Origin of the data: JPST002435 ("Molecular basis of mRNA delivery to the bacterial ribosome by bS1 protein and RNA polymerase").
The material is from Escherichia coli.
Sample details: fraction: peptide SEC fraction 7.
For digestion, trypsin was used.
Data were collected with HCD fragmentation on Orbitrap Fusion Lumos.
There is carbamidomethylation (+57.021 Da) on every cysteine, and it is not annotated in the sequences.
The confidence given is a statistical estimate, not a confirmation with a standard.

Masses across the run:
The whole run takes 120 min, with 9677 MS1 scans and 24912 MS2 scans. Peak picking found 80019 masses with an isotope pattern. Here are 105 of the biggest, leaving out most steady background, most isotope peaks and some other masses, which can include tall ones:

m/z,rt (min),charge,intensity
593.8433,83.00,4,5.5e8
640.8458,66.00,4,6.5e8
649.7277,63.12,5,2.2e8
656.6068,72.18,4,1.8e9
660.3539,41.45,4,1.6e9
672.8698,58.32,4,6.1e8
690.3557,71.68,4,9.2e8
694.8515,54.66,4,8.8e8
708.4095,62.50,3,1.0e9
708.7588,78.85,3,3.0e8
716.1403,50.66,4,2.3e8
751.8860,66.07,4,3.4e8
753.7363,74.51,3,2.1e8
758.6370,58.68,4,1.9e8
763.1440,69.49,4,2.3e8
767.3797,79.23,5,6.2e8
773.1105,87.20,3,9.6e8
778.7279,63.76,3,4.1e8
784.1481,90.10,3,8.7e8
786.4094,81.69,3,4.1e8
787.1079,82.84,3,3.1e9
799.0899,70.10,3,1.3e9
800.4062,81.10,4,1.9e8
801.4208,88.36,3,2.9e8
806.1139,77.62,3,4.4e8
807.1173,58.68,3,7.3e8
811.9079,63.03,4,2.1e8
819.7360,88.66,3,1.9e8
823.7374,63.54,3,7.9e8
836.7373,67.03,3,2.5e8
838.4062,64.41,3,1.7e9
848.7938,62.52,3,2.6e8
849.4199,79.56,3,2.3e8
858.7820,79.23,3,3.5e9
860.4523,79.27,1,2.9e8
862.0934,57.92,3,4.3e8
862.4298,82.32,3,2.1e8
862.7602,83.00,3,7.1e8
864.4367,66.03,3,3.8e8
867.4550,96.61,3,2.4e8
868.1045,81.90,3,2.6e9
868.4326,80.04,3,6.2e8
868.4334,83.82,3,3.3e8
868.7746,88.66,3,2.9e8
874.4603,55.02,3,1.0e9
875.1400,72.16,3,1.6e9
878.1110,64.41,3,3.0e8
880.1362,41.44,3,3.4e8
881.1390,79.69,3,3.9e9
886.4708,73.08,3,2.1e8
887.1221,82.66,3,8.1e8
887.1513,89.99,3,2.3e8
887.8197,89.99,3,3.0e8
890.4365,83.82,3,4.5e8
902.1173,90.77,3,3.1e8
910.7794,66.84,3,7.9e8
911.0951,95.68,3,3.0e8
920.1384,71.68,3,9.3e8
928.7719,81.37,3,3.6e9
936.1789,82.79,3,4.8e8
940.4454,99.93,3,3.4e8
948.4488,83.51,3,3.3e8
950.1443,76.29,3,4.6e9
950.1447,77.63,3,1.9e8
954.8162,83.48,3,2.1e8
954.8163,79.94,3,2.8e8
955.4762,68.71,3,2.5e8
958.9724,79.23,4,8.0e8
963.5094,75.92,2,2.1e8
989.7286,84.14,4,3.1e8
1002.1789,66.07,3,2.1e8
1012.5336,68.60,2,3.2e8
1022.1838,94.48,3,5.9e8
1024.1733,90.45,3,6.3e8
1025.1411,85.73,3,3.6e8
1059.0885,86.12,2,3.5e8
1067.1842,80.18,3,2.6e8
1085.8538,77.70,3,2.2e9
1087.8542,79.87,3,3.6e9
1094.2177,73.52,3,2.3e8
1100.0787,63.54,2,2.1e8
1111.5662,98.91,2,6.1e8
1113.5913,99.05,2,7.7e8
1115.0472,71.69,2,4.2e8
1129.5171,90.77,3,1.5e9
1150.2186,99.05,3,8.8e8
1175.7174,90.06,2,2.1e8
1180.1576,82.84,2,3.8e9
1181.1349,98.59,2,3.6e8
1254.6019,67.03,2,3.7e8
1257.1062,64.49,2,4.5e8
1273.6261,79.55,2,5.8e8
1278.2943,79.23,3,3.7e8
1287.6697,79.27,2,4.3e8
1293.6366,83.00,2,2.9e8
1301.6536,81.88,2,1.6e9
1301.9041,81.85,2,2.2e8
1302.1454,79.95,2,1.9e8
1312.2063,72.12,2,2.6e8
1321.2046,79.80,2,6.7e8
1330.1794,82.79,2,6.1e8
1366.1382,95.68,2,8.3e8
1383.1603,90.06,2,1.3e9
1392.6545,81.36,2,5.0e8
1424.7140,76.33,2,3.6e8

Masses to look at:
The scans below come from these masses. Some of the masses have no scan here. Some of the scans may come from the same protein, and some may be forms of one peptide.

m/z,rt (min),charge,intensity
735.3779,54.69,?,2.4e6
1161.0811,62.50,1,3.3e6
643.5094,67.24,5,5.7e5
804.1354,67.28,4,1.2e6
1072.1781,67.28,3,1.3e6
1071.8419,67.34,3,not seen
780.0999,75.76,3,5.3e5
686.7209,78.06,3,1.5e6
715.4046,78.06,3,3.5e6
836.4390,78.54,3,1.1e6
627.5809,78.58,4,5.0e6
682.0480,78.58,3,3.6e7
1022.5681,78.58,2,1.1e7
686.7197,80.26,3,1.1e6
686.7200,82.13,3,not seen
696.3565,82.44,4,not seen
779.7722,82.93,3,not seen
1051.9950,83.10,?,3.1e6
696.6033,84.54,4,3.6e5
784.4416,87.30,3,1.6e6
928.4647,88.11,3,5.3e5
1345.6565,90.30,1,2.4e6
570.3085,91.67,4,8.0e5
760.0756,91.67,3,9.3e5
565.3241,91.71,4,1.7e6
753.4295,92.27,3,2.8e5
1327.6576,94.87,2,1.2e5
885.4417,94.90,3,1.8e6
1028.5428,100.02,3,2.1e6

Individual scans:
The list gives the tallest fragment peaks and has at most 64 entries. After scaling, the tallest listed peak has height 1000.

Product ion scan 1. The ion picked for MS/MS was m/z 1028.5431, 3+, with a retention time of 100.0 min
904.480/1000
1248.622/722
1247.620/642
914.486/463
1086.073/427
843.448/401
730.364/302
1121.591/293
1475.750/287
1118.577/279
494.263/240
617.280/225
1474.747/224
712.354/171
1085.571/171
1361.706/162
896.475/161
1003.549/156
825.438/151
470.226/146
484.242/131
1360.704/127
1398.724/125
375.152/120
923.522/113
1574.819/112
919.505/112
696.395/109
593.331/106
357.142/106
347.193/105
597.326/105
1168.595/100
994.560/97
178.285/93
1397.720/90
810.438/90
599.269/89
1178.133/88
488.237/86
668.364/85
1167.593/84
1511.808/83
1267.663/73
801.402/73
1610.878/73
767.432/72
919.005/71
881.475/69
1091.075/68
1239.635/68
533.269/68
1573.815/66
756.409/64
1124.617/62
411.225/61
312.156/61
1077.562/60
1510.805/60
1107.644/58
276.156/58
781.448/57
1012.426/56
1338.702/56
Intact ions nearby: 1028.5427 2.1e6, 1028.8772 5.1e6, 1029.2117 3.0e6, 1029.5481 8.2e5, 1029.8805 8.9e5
Peaks accounted for:
276.156,y2
312.156,internal-DVP
347.193,y3
357.142,b4-H2O
375.152,b4
411.225,internal-VPDV
470.226,b5-H2O
484.242,internal-PLSGE
488.237,b5
494.263,y4
593.331,y5
597.326,internal-PLSGEI
599.269,b6-H2O
617.280,b6
712.354,b7-H2O
730.364,b7
825.438,b8-H2O
843.448,b8
896.475,b9-H2O
904.480,y8
914.486,b9
1003.549,y9
1085.571,y20²⁺
1086.073,y20²⁺ 13C
1118.577,y10
1124.617,b11
1247.620,y11
1248.622,y11 13C
1360.704,y12
1361.706,y12 13C
1397.720,b14
1398.724,b14 13C
1474.747,y13
1475.750,y13 13C
1510.805,b15
1511.808,b15 13C
1573.815,y14
1574.819,y14 13C
Best hit: DTGTIEIIAPLSGEIVNIEDVPDVVFAEK
Confidence: high
Protein: PTS system glucose-specific EIIA component (crr, P69783)

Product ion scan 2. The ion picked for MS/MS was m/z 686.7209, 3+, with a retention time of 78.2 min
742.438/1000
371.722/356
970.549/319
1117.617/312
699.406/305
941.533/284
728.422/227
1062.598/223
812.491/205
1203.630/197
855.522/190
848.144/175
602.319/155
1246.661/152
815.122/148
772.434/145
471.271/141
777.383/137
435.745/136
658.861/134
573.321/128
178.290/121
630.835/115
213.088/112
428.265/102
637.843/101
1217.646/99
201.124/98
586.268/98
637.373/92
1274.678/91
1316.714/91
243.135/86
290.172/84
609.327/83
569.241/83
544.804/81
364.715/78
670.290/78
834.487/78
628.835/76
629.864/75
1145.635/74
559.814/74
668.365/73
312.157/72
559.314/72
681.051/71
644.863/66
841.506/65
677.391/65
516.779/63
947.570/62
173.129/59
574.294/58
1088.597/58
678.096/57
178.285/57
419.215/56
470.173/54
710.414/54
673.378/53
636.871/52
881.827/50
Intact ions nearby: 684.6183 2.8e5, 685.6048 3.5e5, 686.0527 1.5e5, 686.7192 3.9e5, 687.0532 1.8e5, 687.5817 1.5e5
Peaks accounted for:
173.129,internal-TV-CO
201.124,internal-TV
243.135,internal-IE
290.172,y2
371.722,y6²⁺
419.215,y3
428.265,y7²⁺
471.271,b9²⁺
544.804,b10²⁺
559.314,y9²⁺
559.814,y9²⁺ 13C
602.319,b11²⁺
658.861,b12²⁺
699.406,b7
742.438,y6
812.491,b8
855.522,y7
941.533,b9
970.549,y8
1088.597,b10
1117.617,y9
1203.630,b11
1246.661,y10
1316.714,b12
Best hit: VKVGDTVIEFDLPLLEE[+14.0157]K
Confidence: very low
Protein: PTS system glucose-specific EIIA component (crr, P69783), if the peptide is right

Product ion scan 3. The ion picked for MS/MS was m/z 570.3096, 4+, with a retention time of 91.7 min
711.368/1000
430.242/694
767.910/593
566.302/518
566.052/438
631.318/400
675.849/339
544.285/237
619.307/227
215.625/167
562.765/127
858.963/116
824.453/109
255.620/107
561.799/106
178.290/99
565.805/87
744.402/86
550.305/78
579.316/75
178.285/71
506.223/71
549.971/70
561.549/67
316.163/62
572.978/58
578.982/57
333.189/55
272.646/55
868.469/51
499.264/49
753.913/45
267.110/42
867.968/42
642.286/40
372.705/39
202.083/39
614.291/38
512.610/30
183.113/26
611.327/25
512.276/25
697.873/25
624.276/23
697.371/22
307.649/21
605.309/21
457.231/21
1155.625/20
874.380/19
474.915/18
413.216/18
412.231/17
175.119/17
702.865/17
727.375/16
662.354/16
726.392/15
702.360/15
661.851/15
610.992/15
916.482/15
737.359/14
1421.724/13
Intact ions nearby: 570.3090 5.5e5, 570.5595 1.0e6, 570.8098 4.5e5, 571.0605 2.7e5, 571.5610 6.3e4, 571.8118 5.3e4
Peaks accounted for:
175.119,y1
202.083,internal-SN
215.625,y4²⁺
267.110,b2
272.646,y5²⁺
307.649,y6-NH3²⁺
316.163,y6²⁺
333.189,y3
372.705,y7²⁺
412.231,y4-H2O
413.216,y4-NH3
430.242,y4
506.223,b8²⁺
512.276,b13³⁺
512.610,b13³⁺ 13C
544.285,y5
549.971,b14³⁺
550.305,b14³⁺ 13C
562.765,b9²⁺
565.805,p-H2O⁴⁺
566.052,p-NH3⁴⁺
566.302,p-NH3⁴⁺ 13C
578.982,b15³⁺
579.316,b15³⁺ 13C
614.291,y6-NH3
619.307,b10²⁺
631.318,y6
675.849,b11²⁺
702.360,b12-H2O²⁺
702.865,b12-H2O²⁺ 13C
711.368,b12²⁺
726.392,y7-H2O
727.375,y7-NH3
744.402,y7
767.910,b13²⁺
824.453,b14²⁺
858.963,b15-H2O²⁺
867.968,b15²⁺
868.469,b15²⁺ 13C
874.380,b7
916.482,b16-NH3²⁺
1421.724,b12
Best hit: HEFMTVEHLLLALLSNPSAR
Confidence: high
Protein: ATP-dependent Clp protease ATP-binding subunit ClpA (clpA, P0ABI1)

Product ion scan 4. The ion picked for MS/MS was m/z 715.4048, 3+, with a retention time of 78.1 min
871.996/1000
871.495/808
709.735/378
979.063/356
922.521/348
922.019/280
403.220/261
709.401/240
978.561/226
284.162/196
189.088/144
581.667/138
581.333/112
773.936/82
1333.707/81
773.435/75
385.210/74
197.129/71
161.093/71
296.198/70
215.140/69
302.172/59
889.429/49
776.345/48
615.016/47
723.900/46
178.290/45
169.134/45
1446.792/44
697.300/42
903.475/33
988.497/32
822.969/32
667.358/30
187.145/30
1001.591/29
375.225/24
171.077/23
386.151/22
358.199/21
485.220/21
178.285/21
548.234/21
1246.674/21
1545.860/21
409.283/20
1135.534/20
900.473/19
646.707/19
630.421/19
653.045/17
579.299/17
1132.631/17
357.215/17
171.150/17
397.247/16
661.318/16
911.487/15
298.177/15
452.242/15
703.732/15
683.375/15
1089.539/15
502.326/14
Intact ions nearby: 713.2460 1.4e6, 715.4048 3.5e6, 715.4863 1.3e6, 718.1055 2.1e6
Peaks accounted for:
161.093,a2
169.134,internal-PV-CO
171.077,b2-H2O
187.145,y3²⁺
189.088,b2
197.129,internal-PV
215.140,internal-TL
284.162,b3-H2O
296.198,internal-PVV
298.177,internal-TPV
302.172,b3
375.225,a4
385.210,b4-H2O
397.247,internal-TPVV
403.220,b4
409.283,internal-PVVI
502.326,y4
581.333,b6-H2O
615.016,y16³⁺
630.421,y5
667.358,y11²⁺
709.401,p-H2O³⁺
709.735,p-NH3³⁺
723.900,y12²⁺
773.435,y13²⁺
773.936,y13²⁺ 13C
822.969,y14²⁺
871.495,y15²⁺
871.996,y15²⁺ 13C
922.019,y16²⁺
922.521,y16²⁺ 13C
978.561,y17²⁺
979.063,y17²⁺ 13C
1001.591,y8
1132.631,y9
1246.674,y10
1333.707,y11
1446.792,y12
1545.860,y13
Best hit: STLTPVVISNMDE[+14.0157]IKELIK
Confidence: low
Other possibilities: STLTPVVISNMD[+14.0157]EIKELIK (very low)
The peaks do not settle the modification site.
Protein: PTS system glucose-specific EIIA component (crr, P69783)

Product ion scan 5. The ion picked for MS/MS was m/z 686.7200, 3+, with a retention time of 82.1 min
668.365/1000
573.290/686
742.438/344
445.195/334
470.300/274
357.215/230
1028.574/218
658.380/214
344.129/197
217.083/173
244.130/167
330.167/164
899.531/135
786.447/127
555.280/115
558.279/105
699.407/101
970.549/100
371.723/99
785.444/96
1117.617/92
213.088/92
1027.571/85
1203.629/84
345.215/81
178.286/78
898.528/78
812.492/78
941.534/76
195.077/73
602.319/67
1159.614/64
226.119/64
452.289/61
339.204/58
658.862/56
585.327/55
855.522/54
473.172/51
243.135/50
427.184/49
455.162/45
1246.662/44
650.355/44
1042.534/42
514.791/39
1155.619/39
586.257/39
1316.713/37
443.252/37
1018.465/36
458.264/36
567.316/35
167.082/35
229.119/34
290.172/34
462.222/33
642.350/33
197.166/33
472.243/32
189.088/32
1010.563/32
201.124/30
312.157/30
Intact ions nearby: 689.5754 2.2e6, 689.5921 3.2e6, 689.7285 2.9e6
Peaks accounted for:
290.172,y2
371.723,y6²⁺
602.319,b11²⁺
658.862,b12²⁺
699.407,b7
742.438,y6
812.492,b8
855.522,y7
941.534,b9
970.549,y8
1117.617,y9
1203.629,b11
1246.662,y10
1316.713,b12
Best hit: VKVGDTVIEFDLPLLEE[+14.0157]K
Confidence: very low
Protein: PTS system glucose-specific EIIA component (crr, P69783), if the peptide is right

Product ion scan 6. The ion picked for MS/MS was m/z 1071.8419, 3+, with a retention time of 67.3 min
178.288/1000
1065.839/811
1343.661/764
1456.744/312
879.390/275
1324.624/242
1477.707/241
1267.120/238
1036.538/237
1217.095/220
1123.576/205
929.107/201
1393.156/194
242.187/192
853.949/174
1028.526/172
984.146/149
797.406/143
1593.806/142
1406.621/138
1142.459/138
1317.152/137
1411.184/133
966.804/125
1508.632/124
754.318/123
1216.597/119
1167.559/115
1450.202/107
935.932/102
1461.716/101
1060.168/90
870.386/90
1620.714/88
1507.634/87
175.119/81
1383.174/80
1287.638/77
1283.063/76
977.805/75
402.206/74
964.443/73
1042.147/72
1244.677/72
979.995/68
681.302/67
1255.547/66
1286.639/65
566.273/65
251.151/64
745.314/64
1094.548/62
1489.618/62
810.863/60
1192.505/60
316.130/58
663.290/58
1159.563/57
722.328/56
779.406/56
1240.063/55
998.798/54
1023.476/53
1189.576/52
Peaks accounted for:
175.119,y1
251.151,internal-LH
316.130,b2
566.273,b4
663.290,b5-H2O
681.302,b5
745.314,b12-H2O²⁺
754.318,b12²⁺
779.406,y6
797.406,y14²⁺
810.863,b13²⁺
853.949,y15²⁺
870.386,b14-H2O²⁺
879.390,b14²⁺
929.107,y24³⁺
935.932,b15²⁺
964.443,b16²⁺
966.804,y25³⁺
979.995,y17²⁺
1036.538,y9
1065.839,p-H2O³⁺
1123.576,y10
1142.459,b9
1159.563,y20²⁺
1255.547,b10
1267.120,y22²⁺
1286.639,y11
1287.638,y11 13C
1324.624,y23²⁺
1343.661,y12
1393.156,y24²⁺
1456.744,y13
1489.618,b12-H2O
1507.634,b12
1508.632,b12 13C
1593.806,y14
1620.714,b13
Best hit: EWLHDSQMDLHDIHIGYSSGIFSLQER
Confidence: high
Protein: Biosynthetic arginine decarboxylase (speA, P21170)

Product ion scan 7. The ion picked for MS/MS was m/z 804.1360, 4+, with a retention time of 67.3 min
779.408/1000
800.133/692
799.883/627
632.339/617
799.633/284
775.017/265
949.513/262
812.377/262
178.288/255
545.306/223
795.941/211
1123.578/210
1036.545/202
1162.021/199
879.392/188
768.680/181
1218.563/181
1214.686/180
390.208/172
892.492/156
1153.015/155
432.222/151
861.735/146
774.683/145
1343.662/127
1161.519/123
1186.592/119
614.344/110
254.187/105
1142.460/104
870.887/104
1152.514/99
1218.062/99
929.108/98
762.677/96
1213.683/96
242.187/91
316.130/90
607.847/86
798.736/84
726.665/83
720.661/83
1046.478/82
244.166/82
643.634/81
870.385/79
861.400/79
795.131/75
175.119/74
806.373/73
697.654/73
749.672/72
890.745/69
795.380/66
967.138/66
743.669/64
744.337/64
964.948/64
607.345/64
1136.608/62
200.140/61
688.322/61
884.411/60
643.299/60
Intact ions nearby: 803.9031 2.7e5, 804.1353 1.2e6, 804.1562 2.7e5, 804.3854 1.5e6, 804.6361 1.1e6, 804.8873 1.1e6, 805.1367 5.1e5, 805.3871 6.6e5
The same neutral mass as scan 6, at another charge and at about the same time. Shared peaks include that scan's b9, b14²⁺, y1, y6, y9, y10, y12 and y24³⁺.
Peaks accounted for:
175.119,y1
316.130,b2
390.208,y6²⁺
432.222,y3
545.306,y4
632.339,y5
643.299,b16³⁺
643.634,b16³⁺ 13C
697.654,b17³⁺
726.665,b18³⁺
774.683,b20³⁺
775.017,b20³⁺ 13C
779.408,y6
799.633,p-H2O⁴⁺
799.883,p-NH3⁴⁺
800.133,p-NH3⁴⁺ 13C
812.377,b21³⁺
861.400,b22³⁺
861.735,b22³⁺ 13C
870.385,b14-H2O²⁺
870.887,b14-H2O²⁺ 13C
879.392,b14²⁺
892.492,y7
929.108,y24³⁺
949.513,y8
1036.545,y9
1123.578,y10
1142.460,b9
1152.514,b20-H2O²⁺
1153.015,b20-NH3²⁺
1161.519,b20²⁺
1162.021,b20²⁺ 13C
1218.062,b21²⁺
1218.563,b21²⁺ 13C
1343.662,y12
Best hit: EWLHDSQMDLHDIHIGYSSGIFSLQER
Confidence: high
Protein: Biosynthetic arginine decarboxylase (speA, P21170)

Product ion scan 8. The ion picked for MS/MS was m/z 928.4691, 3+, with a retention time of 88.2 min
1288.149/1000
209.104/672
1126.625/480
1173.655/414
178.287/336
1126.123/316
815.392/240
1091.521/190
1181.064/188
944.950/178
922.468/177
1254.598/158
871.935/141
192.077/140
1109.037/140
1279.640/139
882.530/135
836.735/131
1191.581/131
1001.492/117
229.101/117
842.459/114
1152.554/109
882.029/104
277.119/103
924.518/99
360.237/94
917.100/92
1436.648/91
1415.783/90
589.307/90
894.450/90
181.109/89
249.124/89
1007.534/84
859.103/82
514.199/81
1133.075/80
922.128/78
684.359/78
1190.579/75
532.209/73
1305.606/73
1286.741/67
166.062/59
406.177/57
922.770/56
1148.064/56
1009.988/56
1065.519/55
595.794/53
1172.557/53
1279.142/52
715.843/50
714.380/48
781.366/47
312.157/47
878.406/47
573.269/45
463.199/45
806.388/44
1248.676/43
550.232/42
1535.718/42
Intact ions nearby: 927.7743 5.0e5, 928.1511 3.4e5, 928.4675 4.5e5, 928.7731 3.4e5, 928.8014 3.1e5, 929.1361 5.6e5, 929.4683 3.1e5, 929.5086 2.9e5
Peaks accounted for:
181.109,a2
209.104,b2
312.157,internal-PDV
360.237,y3
573.269,internal-PDVFN
589.307,y5
595.794,y11²⁺
781.366,b7
859.103,y23³⁺
894.450,b8
922.468,p-H2O³⁺
1007.534,b9
1190.579,y11
1248.676,b11
1279.142,y23-H2O²⁺
1279.640,y23-NH3²⁺
1288.149,y23²⁺
1305.606,y12
1436.648,y13
1535.718,y14
Best hit: AHPDVFNILLQVMDNGTLTDNN[+0.9840]GRK
Confidence: medium
Other possibilities: AHPDVFNILLQVMDNGTLTDN[+0.9840]NGRK (very low)
The peaks do not settle the modification site.
Protein: ATP-dependent Clp protease ATP-binding subunit ClpA (clpA, P0ABI1)

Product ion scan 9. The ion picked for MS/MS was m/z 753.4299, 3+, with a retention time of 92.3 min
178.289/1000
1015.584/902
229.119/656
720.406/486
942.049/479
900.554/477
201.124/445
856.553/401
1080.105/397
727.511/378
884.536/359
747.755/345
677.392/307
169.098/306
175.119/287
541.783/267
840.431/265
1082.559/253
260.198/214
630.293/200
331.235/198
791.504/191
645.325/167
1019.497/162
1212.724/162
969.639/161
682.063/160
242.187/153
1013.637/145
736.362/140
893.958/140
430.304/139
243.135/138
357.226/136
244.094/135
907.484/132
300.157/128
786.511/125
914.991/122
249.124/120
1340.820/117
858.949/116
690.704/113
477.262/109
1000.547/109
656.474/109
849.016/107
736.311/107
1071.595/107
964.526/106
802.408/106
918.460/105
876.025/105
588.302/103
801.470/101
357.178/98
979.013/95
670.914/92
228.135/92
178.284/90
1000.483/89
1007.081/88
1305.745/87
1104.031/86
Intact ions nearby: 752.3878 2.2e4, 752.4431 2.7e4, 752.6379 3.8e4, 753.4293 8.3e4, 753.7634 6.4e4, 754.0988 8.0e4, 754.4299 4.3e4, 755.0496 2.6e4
Peaks accounted for: no assignments
Best hit: unknown

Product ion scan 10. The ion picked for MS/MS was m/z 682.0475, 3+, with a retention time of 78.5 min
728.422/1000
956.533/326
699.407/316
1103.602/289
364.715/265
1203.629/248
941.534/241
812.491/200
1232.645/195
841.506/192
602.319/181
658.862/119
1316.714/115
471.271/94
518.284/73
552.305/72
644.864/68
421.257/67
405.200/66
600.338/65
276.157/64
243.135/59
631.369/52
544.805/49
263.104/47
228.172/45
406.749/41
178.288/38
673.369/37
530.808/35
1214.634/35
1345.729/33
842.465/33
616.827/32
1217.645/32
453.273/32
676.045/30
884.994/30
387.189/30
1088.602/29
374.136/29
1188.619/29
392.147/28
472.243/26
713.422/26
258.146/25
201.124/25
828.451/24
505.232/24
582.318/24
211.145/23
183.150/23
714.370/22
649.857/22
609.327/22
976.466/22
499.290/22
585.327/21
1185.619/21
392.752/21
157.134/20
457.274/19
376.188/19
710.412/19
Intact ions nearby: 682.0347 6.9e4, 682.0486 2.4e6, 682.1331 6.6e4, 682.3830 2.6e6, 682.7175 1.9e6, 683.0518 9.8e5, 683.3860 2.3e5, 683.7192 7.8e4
Peaks accounted for:
201.124,internal-TV
211.145,b2-NH3
228.172,b2
243.135,internal-IE
258.146,y2-H2O
263.104,internal-FD
276.157,y2
364.715,y6²⁺
374.136,internal-EFD-H2O
376.188,internal-FDL
387.189,y3-H2O
392.147,internal-EFD
405.200,y3
406.749,b8²⁺
421.257,y7²⁺
453.273,internal-PLLE
471.271,b9²⁺
499.290,b5
505.232,internal-IEFD
518.284,y4
544.805,b10²⁺
552.305,y9²⁺
582.318,internal-PLLEE
600.338,b6
602.319,b11²⁺
616.827,y10²⁺
631.369,y5
649.857,b12-H2O²⁺
658.862,b12²⁺
673.369,y11²⁺
676.045,p-H2O³⁺
699.407,b7
710.412,y6-H2O
728.422,y6
812.491,b8
841.506,y7
884.994,b16²⁺
941.534,b9
956.533,y8
1088.602,b10
1103.602,y9
1185.619,b11-H2O
1203.629,b11
1214.634,y10-H2O
1232.645,y10
1316.714,b12
1345.729,y11
Best hit: VKVGDTVIEFDLPLLEEK
Confidence: high
Protein: PTS system glucose-specific EIIA component (crr, P69783)

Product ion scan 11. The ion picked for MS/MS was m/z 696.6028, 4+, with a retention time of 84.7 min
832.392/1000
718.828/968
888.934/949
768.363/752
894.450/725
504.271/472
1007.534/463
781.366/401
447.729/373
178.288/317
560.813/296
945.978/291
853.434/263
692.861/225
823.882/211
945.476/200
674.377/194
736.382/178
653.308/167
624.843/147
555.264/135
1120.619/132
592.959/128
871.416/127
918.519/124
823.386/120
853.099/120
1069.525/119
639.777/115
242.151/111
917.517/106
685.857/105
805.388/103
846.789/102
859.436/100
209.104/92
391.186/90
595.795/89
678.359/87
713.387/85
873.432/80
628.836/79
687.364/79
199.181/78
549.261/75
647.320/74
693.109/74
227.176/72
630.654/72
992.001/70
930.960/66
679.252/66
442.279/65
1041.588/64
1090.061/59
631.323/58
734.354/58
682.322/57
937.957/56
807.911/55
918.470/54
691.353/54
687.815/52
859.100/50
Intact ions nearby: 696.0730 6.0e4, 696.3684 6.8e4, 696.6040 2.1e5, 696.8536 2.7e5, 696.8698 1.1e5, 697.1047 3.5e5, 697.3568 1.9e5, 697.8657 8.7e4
Peaks accounted for:
199.181,internal-IL-CO
209.104,b2
227.176,internal-IL
242.151,internal-LQ
391.186,b7²⁺
447.729,b8²⁺
504.271,b9²⁺
555.264,y15³⁺
560.813,b10²⁺
592.959,y16³⁺
595.795,y11²⁺
624.843,b11²⁺
630.654,y17³⁺
653.308,y12²⁺
674.377,b12²⁺
718.828,y13²⁺
768.363,y14²⁺
781.366,b7
805.388,y7
823.386,y15-H2O²⁺
823.882,y15-NH3²⁺
832.392,y15²⁺
859.100,y23³⁺
859.436,y23³⁺ 13C
888.934,y16²⁺
894.450,b8
918.470,y8
945.476,y17²⁺
945.978,y17²⁺ 13C
1007.534,b9
1120.619,b10
Best hit: AHPDVFNILLQVMDNGTLTDNN[+0.9840]GRK
Confidence: medium
Other possibilities: AHPDVFNILLQVMDNGTLTDN[+0.9840]NGRK (very low)
The peaks do not settle the modification site.
Protein: ATP-dependent Clp protease ATP-binding subunit ClpA (clpA, P0ABI1)

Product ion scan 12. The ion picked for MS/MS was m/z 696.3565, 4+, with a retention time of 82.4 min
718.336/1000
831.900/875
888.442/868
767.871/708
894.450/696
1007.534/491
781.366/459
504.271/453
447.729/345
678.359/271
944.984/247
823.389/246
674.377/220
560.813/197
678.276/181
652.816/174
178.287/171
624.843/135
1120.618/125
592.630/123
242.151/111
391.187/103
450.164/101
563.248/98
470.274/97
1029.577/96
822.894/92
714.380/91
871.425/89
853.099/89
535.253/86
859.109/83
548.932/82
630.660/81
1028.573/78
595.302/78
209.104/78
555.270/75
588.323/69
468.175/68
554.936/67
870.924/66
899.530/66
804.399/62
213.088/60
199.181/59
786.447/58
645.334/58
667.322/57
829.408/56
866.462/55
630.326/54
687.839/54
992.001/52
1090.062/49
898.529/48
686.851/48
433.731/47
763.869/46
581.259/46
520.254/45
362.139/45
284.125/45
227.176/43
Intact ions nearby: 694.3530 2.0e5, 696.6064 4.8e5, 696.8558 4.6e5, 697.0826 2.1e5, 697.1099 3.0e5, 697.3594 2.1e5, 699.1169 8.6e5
Peaks accounted for:
199.181,internal-IL-CO
209.104,b2
213.088,internal-PD
227.176,internal-IL
242.151,internal-LQ
391.187,b7²⁺
447.729,b8²⁺
504.271,b9²⁺
520.254,b5
554.936,y15³⁺
555.270,y15³⁺ 13C
560.813,b10²⁺
588.323,y5
592.630,y16³⁺
595.302,y11²⁺
624.843,b11²⁺
630.326,y17³⁺
630.660,y17³⁺ 13C
652.816,y12²⁺
667.322,b6
674.377,b12²⁺
718.336,y13²⁺
767.871,y14²⁺
781.366,b7
804.399,y7
822.894,y15-H2O²⁺
823.389,y15-NH3²⁺
831.900,y15²⁺
888.442,y16²⁺
894.450,b8
944.984,y17²⁺
1007.534,b9
1120.618,b10
Best hit: AHPDVFNILLQVMDNGTLTDNNGRK
Confidence: high
Protein: ATP-dependent Clp protease ATP-binding subunit ClpA (clpA, P0ABI1)

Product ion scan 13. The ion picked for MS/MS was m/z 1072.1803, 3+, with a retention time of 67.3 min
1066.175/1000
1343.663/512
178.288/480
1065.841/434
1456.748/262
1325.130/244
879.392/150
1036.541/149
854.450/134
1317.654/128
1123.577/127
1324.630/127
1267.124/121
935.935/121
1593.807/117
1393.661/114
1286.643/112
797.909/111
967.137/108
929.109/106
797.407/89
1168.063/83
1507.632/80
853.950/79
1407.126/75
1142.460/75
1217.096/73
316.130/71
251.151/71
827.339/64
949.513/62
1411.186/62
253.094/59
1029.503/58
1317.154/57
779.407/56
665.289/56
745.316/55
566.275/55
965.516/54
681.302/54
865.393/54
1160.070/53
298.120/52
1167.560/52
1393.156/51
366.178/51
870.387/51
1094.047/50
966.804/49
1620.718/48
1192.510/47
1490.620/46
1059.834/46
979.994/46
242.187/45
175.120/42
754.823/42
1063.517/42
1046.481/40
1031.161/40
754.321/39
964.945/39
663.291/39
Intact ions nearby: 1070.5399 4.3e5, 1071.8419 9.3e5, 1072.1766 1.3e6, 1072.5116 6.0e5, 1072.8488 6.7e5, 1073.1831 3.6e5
Peaks accounted for:
175.120,y1
251.151,internal-LH
253.094,internal-HD
298.120,b2-H2O
316.130,b2
366.178,internal-LHD
566.275,b4
663.291,b5-H2O
681.302,b5
745.316,b12-H2O²⁺
754.321,b12²⁺
754.823,b12²⁺ 13C
779.407,y6
797.407,y14²⁺
797.909,y14²⁺ 13C
853.950,y15²⁺
854.450,y15²⁺ 13C
870.387,b14-H2O²⁺
879.392,b14²⁺
929.109,y24³⁺
935.935,b15²⁺
949.513,y8
966.804,y25³⁺
967.137,y25³⁺ 13C
979.994,y17²⁺
1036.541,y9
1065.841,p-H2O³⁺
1066.175,p-NH3³⁺
1094.047,y19²⁺
1123.577,y10
1142.460,b9
1267.124,y22²⁺
1286.643,y11
1324.630,y23²⁺
1325.130,y23²⁺ 13C
1343.663,y12
1393.156,y24²⁺
1393.661,y24²⁺ 13C
1456.748,y13
1507.632,b12
1593.807,y14
1620.718,b13
Best hit: EWLHDSQMDLHDIHIGYSSGIFSLQER with an M+1 precursor
Confidence: high
Protein: Biosynthetic arginine decarboxylase (speA, P21170)

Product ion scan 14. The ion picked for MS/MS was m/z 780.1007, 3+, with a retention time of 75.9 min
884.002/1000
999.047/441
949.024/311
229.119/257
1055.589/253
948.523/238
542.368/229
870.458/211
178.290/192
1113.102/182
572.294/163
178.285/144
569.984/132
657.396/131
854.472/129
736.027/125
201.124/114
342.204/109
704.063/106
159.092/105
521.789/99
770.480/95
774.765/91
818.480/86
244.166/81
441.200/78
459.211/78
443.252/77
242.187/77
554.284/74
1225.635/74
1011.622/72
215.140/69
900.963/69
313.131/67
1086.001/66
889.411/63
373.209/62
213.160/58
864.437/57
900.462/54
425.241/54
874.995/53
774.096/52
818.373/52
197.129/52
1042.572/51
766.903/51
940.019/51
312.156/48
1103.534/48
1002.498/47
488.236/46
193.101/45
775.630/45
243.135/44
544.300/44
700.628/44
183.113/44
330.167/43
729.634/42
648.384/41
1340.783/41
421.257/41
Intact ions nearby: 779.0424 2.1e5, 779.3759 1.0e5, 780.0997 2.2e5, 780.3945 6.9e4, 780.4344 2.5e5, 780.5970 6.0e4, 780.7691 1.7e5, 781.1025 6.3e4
Peaks accounted for:
197.129,internal-IT-H2O
201.124,a2
215.140,internal-IT
229.119,b2
242.187,internal-LK
243.135,internal-IE
244.166,y2
312.156,internal-DIT-H2O
330.167,internal-DIT
342.204,b3
425.241,b4-H2O
443.252,b4
459.211,internal-DITE
542.368,y5
544.300,a5
554.284,b5-H2O
572.294,b5
657.396,y6
704.063,y19³⁺
770.480,y7
774.096,p-H2O³⁺
874.995,y16-H2O²⁺
884.002,y16²⁺
948.523,y17²⁺
949.024,y17²⁺ 13C
999.047,y18²⁺
1011.622,y9
1055.589,y19²⁺
1113.102,y20²⁺
1340.783,y12
Best hit: IDITEPSIEETVQIIN[+0.9840]GLKPK
Confidence: high
Protein: ATP-dependent Clp protease ATP-binding subunit ClpA (clpA, P0ABI1)

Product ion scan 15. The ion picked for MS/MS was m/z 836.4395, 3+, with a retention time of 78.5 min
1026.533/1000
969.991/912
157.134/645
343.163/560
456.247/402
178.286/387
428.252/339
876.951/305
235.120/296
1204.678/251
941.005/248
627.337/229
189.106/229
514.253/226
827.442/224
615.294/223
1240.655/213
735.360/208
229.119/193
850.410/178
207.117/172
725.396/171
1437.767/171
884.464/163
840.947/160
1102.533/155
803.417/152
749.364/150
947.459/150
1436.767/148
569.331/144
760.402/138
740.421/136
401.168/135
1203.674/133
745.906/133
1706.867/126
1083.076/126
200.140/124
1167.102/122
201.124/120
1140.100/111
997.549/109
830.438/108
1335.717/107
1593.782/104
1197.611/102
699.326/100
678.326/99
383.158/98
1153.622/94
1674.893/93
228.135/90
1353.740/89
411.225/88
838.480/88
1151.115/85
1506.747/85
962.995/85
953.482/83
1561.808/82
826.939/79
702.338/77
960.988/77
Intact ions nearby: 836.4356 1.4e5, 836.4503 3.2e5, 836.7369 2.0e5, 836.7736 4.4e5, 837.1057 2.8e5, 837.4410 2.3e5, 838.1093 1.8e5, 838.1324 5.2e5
Peaks accounted for:
200.140,internal-NI-CO
201.124,a2
228.135,internal-NI
229.119,b2
343.163,b3
428.252,a4
456.247,b4
569.331,b5
725.396,y6
745.906,y13²⁺
760.402,y19³⁺
803.417,y14²⁺
830.438,p-H2O³⁺
838.480,y7
876.951,y15²⁺
884.464,b7-H2O
960.988,y16-H2O²⁺
969.991,y16²⁺
1026.533,y17²⁺
1083.076,y18²⁺
1140.100,y19²⁺
1153.622,y10
1197.611,y20²⁺
1240.655,y11
1353.740,y12
Best hit: LDNIIWFDHLSTDVIHQVVDK
Confidence: high
Protein: ATP-dependent Clp protease ATP-binding subunit ClpA (clpA, P0ABI1)

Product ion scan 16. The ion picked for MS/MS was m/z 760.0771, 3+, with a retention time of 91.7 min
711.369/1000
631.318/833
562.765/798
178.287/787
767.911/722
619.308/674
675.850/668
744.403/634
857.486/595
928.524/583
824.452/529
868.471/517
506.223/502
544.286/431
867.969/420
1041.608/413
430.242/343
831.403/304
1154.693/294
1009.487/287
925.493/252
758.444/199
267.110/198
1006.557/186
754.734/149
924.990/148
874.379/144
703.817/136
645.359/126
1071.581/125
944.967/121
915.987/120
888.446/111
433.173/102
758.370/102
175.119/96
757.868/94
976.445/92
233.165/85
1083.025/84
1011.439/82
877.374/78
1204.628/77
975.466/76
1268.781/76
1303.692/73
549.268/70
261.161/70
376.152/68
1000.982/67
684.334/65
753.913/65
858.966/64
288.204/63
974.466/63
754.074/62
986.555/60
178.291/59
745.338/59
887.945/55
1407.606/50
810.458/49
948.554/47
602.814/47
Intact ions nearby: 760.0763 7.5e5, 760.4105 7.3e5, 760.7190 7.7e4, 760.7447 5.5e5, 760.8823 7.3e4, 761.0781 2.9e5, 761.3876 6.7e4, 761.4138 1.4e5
Same neutral mass as scan 3, at another charge and at about the same time. Recurring here: scan 3's b13²⁺, b14²⁺, b15²⁺, y1, y4, y5, y6 and y7.
Peaks accounted for:
175.119,y1
267.110,b2
430.242,y4
506.223,b8²⁺
544.286,y5
562.765,b9²⁺
619.308,b10²⁺
631.318,y6
675.850,b11²⁺
711.369,b12²⁺
744.403,y7
745.338,b6
754.074,p-H2O³⁺
758.444,y14-H2O²⁺
767.911,b13²⁺
824.452,b14²⁺
857.486,y8
858.966,b15-H2O²⁺
867.969,b15²⁺
868.471,b15²⁺ 13C
874.379,b7
915.987,b16-H2O²⁺
924.990,b16²⁺
925.493,b16²⁺ 13C
928.524,y9
1006.557,y18²⁺
1011.439,b8
1041.608,y10
1154.693,y11
Best hit: HEFMTVEHLLLALLSNPSAR
Confidence: high
Protein: ATP-dependent Clp protease ATP-binding subunit ClpA (clpA, P0ABI1)

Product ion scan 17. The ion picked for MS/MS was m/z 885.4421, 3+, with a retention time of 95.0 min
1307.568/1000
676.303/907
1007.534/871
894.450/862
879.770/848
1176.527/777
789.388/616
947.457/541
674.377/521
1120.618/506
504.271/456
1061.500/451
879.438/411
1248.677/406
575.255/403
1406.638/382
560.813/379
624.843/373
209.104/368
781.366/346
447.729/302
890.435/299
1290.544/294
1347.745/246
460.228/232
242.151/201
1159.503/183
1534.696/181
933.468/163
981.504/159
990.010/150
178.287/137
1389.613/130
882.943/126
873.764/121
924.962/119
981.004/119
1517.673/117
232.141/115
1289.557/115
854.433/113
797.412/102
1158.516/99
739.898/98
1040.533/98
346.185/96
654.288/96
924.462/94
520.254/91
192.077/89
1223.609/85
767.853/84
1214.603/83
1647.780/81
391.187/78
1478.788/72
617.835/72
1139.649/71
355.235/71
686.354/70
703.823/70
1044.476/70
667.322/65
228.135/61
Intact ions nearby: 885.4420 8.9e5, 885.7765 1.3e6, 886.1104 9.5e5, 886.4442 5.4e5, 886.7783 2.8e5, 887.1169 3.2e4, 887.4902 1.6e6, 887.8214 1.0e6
Relative to scan 12, this peptide measures about 128.09 Da lighter. The peaks in common include that scan's b8, b8²⁺, b9, b9²⁺, b10, b10²⁺, b11²⁺ and b12²⁺. Moved by the same mass, divided by the ion's charge: scan 12's y5 to 460.228 (y4 here), y7 to 676.303 (y6 here), y13²⁺ to 654.288 (y12²⁺ here), y14²⁺ to 703.823 (y13²⁺ here), y15²⁺ to 767.853 (y14²⁺ here).
Peaks accounted for:
209.104,b2
228.135,internal-NI
232.141,y2
242.151,internal-LQ
346.185,y3
355.235,internal-LLQ
391.187,b7²⁺
447.729,b8²⁺
460.228,y4
504.271,b9²⁺
520.254,b5
560.813,b10²⁺
575.255,y5
624.843,b11²⁺
654.288,y12²⁺
667.322,b6
674.377,b12²⁺
676.303,y6
686.354,internal-PDVFNI
703.823,y13²⁺
739.898,b13²⁺
767.853,y14²⁺
781.366,b7
789.388,y7
797.412,b14²⁺
854.433,b15²⁺
879.438,p-H2O³⁺
879.770,p-NH3³⁺
882.943,b16²⁺
890.435,y8
894.450,b8
924.462,b17-H2O²⁺
924.962,b17-NH3²⁺
933.468,b17²⁺
947.457,y9
981.004,b18-H2O²⁺
981.504,b18-NH3²⁺
990.010,b18²⁺
1007.534,b9
1040.533,b19²⁺
1044.476,y10-NH3
1061.500,y10
1120.618,b10
1158.516,y11-H2O
1159.503,y11-NH3
1176.527,y11
1214.603,y22-H2O²⁺
1223.609,y22²⁺
1248.677,b11
1289.557,y12-H2O
1290.544,y12-NH3
1307.568,y12
1347.745,b12
1389.613,y13-NH3
1406.638,y13
1478.788,b13
1517.673,y14-NH3
1534.696,y14
1647.780,y15
Best hit: AHPDVFNILLQVMDNGTLTDNNGR
Confidence: high
Protein: ATP-dependent Clp protease ATP-binding subunit ClpA (clpA, P0ABI1)

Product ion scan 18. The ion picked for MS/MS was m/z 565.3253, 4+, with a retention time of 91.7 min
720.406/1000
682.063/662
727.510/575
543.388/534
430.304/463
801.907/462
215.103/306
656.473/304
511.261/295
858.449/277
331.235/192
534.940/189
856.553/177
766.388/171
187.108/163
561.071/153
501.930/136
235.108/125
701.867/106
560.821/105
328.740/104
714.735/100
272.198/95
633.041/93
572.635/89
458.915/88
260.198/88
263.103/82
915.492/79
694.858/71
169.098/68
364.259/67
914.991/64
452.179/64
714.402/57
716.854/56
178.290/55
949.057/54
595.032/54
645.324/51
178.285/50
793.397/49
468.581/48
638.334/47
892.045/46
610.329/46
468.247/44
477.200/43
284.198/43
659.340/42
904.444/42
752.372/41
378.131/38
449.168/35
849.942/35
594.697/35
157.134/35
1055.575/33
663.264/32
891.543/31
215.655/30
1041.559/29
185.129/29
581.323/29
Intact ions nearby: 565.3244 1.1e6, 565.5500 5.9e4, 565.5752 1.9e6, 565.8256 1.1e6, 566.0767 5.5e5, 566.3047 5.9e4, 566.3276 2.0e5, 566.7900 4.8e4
Peaks accounted for:
157.134,internal-AL-CO
185.129,internal-AL
187.108,a2
215.103,b2
215.655,y4²⁺
235.108,internal-DF-CO
260.198,y2
263.103,internal-DF
272.198,y5²⁺
284.198,internal-LVA
328.740,y6²⁺
331.235,y3
364.259,y7²⁺
378.131,internal-DFD
430.304,y4
449.168,internal-DFDA
468.247,b12³⁺
468.581,b12³⁺ 13C
477.200,b4
511.261,b13³⁺
534.940,b14³⁺
543.388,y5
560.821,p-H2O⁴⁺
561.071,p-NH3⁴⁺
572.635,b15³⁺
594.697,y16³⁺
595.032,y16³⁺ 13C
610.329,b16³⁺
633.041,y17³⁺
645.324,b11²⁺
656.473,y6
663.264,b6
682.063,y18³⁺
701.867,b12²⁺
720.406,y19³⁺
727.510,y7
766.388,b13²⁺
793.397,b14-NH3²⁺
801.907,b14²⁺
849.942,b15-NH3²⁺
856.553,y8
858.449,b15²⁺
891.543,y16²⁺
892.045,y16²⁺ 13C
904.444,b8
914.991,b16²⁺
915.492,b16²⁺ 13C
949.057,y17²⁺
Best hit: VDFDADKLKE[+14.0157]NLEALLVALK
Confidence: medium
Other possibilities: VDFDADKLK[+14.0157]ENLEALLVALK (very low)
The peaks do not settle the modification site.
Protein: Large ribosomal subunit protein uL1 (rplA, P0A7L2)

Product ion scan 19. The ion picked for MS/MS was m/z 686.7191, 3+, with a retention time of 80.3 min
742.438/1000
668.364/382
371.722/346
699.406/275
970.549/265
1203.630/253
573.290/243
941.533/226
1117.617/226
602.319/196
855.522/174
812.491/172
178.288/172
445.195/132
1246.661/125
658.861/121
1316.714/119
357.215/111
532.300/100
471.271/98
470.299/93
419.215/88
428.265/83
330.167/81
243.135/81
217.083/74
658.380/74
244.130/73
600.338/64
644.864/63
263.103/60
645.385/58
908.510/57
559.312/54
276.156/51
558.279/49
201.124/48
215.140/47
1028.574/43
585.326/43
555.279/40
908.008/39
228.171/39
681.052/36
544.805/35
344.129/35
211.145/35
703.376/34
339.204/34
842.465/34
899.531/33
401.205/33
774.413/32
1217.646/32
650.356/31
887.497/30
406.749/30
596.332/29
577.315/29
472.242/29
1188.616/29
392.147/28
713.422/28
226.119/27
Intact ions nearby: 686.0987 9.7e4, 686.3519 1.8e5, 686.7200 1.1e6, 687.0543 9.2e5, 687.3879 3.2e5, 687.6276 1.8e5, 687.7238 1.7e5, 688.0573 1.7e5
Against scan 10, this peptide measures about 14.01 Da heavier. Recurring here: scan 10's b9, b9²⁺, b10²⁺, b11, b11²⁺, b12, b12²⁺ and y2. Moved by the same mass, divided by the ion's charge: that scan's y3 to 419.215, y4 to 532.300, y5 to 645.385, y6 to 742.438, y6²⁺ to 371.722.
Peaks accounted for:
201.124,internal-TV
211.145,b2-NH3
215.140,internal-IE-CO
217.083,internal-DT
228.171,b2
243.135,internal-IE
263.103,internal-FD
276.156,y2
371.722,y6²⁺
392.147,internal-EFD
401.205,y3-H2O
406.749,b8²⁺
419.215,y3
428.265,y7²⁺
471.271,b9²⁺
532.300,y4
544.805,b10²⁺
559.312,y9²⁺
596.332,internal-PLLE[+14.0157]E
600.338,b6
602.319,b11²⁺
645.385,y5
658.861,b12²⁺
699.406,b7
742.438,y6
812.491,b8
855.522,y7
941.533,b9
970.549,y8
1117.617,y9
1203.630,b11
1246.661,y10
1316.714,b12
Best hit: VKVGDTVIEFDLPLLE[+14.0157]EK
Confidence: fairly high
Protein: PTS system glucose-specific EIIA component (crr, P69783)

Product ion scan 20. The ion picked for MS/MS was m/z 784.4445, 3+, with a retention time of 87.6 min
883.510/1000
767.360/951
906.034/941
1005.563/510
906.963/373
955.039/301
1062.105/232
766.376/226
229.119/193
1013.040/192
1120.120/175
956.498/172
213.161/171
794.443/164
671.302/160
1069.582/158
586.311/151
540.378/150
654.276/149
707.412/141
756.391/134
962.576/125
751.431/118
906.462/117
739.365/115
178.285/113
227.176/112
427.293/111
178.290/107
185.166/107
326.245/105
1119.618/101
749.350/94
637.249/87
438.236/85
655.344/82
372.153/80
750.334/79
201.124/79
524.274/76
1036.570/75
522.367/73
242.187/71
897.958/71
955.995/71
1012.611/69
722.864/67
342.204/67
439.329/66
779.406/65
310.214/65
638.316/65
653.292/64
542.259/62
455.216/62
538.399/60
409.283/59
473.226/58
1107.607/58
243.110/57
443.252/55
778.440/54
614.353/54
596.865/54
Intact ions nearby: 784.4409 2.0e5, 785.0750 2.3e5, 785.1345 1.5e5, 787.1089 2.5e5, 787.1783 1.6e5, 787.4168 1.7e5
Peaks accounted for:
201.124,a2
229.119,b2
342.204,b3
443.252,b4
473.226,internal-DITE[+14.0157]
586.311,b5
778.440,p-H2O³⁺
883.510,y16²⁺
955.039,y17²⁺
1005.563,y18²⁺
1062.105,y19²⁺
1119.618,y20²⁺
1120.120,y20²⁺ 13C
Best hit: IDITE[+14.0157]PSIEETVQIINGLKPK
Confidence: low
Protein: ATP-dependent Clp protease ATP-binding subunit ClpA (clpA, P0ABI1), if the peptide is right

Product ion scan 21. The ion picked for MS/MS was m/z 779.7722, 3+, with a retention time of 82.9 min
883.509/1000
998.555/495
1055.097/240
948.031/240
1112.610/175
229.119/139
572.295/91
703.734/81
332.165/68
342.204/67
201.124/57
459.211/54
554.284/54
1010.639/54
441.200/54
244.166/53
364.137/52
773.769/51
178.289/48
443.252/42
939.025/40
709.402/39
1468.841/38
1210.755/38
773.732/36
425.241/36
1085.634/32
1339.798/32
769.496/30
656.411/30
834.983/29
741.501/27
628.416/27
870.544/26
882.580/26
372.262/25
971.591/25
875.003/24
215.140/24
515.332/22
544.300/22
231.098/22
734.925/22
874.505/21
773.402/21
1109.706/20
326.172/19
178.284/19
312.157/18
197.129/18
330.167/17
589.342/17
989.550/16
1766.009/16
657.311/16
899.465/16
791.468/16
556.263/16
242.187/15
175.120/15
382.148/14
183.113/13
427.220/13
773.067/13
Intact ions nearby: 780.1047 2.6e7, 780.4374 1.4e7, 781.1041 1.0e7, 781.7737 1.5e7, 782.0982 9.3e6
Compared with scan 14, the neutral mass is about 0.99 Da lighter. Shared peaks include scan 14's b2, b3, b4, b5 and y2. Shifted by that mass, divided by the ion's charge: that scan's y6 to 656.411, y7 to 769.496, y9 to 1010.639, y12 to 1339.798, y16²⁺ to 883.509.
Peaks accounted for:
197.129,internal-IT-H2O
201.124,a2
215.140,internal-IT
229.119,b2
231.098,internal-TE
242.187,internal-LK
244.166,y2
312.157,internal-DIT-H2O
330.167,internal-DIT
342.204,b3
372.262,y3
425.241,b4-H2O
427.220,internal-EPSI
443.252,b4
459.211,internal-DITE
544.300,a5
554.284,b5-H2O
556.263,internal-PSIEE
572.295,b5
656.411,y6
657.311,internal-PSIEET
703.734,y19³⁺
734.925,y13²⁺
769.496,y7
773.769,p-H2O³⁺
791.468,y14²⁺
834.983,y15²⁺
874.505,y16-H2O²⁺
875.003,y16-NH3²⁺
882.580,y8
883.509,y16²⁺
939.025,y17-H2O²⁺
948.031,y17²⁺
989.550,y18-H2O²⁺
998.555,y18²⁺
1010.639,y9
1055.097,y19²⁺
1109.706,y10
1112.610,y20²⁺
1210.755,y11
1339.798,y12
1468.841,y13
1766.009,y16
Best hit: IDITEPSIEETVQIINGLKPK
Confidence: high
Protein: ATP-dependent Clp protease ATP-binding subunit ClpA (clpA, P0ABI1)

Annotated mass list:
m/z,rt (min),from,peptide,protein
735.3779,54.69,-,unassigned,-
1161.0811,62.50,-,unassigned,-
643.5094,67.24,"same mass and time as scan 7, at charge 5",EWLHDSQMDLHDIHIGYSSGIFSLQER,speA
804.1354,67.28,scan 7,EWLHDSQMDLHDIHIGYSSGIFSLQER,speA
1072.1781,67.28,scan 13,EWLHDSQMDLHDIHIGYSSGIFSLQER with an M+1 precursor,speA
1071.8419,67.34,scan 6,EWLHDSQMDLHDIHIGYSSGIFSLQER,speA
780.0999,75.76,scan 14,IDITEPSIEETVQIIN[+0.9840]GLKPK,clpA
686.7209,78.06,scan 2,VKVGDTVIEFDLPLLEE[+14.0157]K (only a guess),"crr, if the peptide is right"
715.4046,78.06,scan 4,STLTPVVISNMDE[+14.0157]IKELIK (site uncertain),crr
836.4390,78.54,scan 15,LDNIIWFDHLSTDVIHQVVDK,clpA
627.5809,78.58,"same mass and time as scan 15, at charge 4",LDNIIWFDHLSTDVIHQVVDK,clpA
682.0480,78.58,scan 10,VKVGDTVIEFDLPLLEEK,crr
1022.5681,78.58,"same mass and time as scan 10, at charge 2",VKVGDTVIEFDLPLLEEK,crr
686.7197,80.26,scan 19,VKVGDTVIEFDLPLLE[+14.0157]EK,crr
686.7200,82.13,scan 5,VKVGDTVIEFDLPLLEE[+14.0157]K (only a guess),"crr, if the peptide is right"
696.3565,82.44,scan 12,AHPDVFNILLQVMDNGTLTDNNGRK,clpA
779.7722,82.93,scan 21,IDITEPSIEETVQIINGLKPK,clpA
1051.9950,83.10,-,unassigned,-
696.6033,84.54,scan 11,AHPDVFNILLQVMDNGTLTDNN[+0.9840]GRK (site uncertain),clpA
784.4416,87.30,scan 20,IDITE[+14.0157]PSIEETVQIINGLKPK (only a guess),"clpA, if the peptide is right"
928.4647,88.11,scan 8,AHPDVFNILLQVMDNGTLTDNN[+0.9840]GRK (site uncertain),clpA
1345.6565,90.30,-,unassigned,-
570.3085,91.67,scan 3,HEFMTVEHLLLALLSNPSAR,clpA
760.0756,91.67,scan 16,HEFMTVEHLLLALLSNPSAR,clpA
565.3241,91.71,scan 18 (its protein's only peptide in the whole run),VDFDADKLKE[+14.0157]NLEALLVALK (site uncertain),rplA (rests on one peptide)
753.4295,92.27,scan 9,unassigned,-
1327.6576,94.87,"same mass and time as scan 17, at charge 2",AHPDVFNILLQVMDNGTLTDNNGR,clpA
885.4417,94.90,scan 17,AHPDVFNILLQVMDNGTLTDNNGR,clpA
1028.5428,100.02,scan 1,DTGTIEIIAPLSGEIVNIEDVPDVVFAEK,crr

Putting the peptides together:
- Scans 1, 4, 10 and 19: 3 peptides of PTS system glucose-specific EIIA component (crr, P69783). These scans cover residues 17-45, 114-131 and 134-152 of its 169 residues. Scans 2 and 5 may belong here too.
- Scans 3, 8, 11, 12, 14, 15, 16, 17 and 21: 5 peptides of ATP-dependent Clp protease ATP-binding subunit ClpA (clpA, P0ABI1). These scans cover residues 22-41, 344-364, 569-593 and 644-664 of its 758 residues. Scan 20 may belong here too.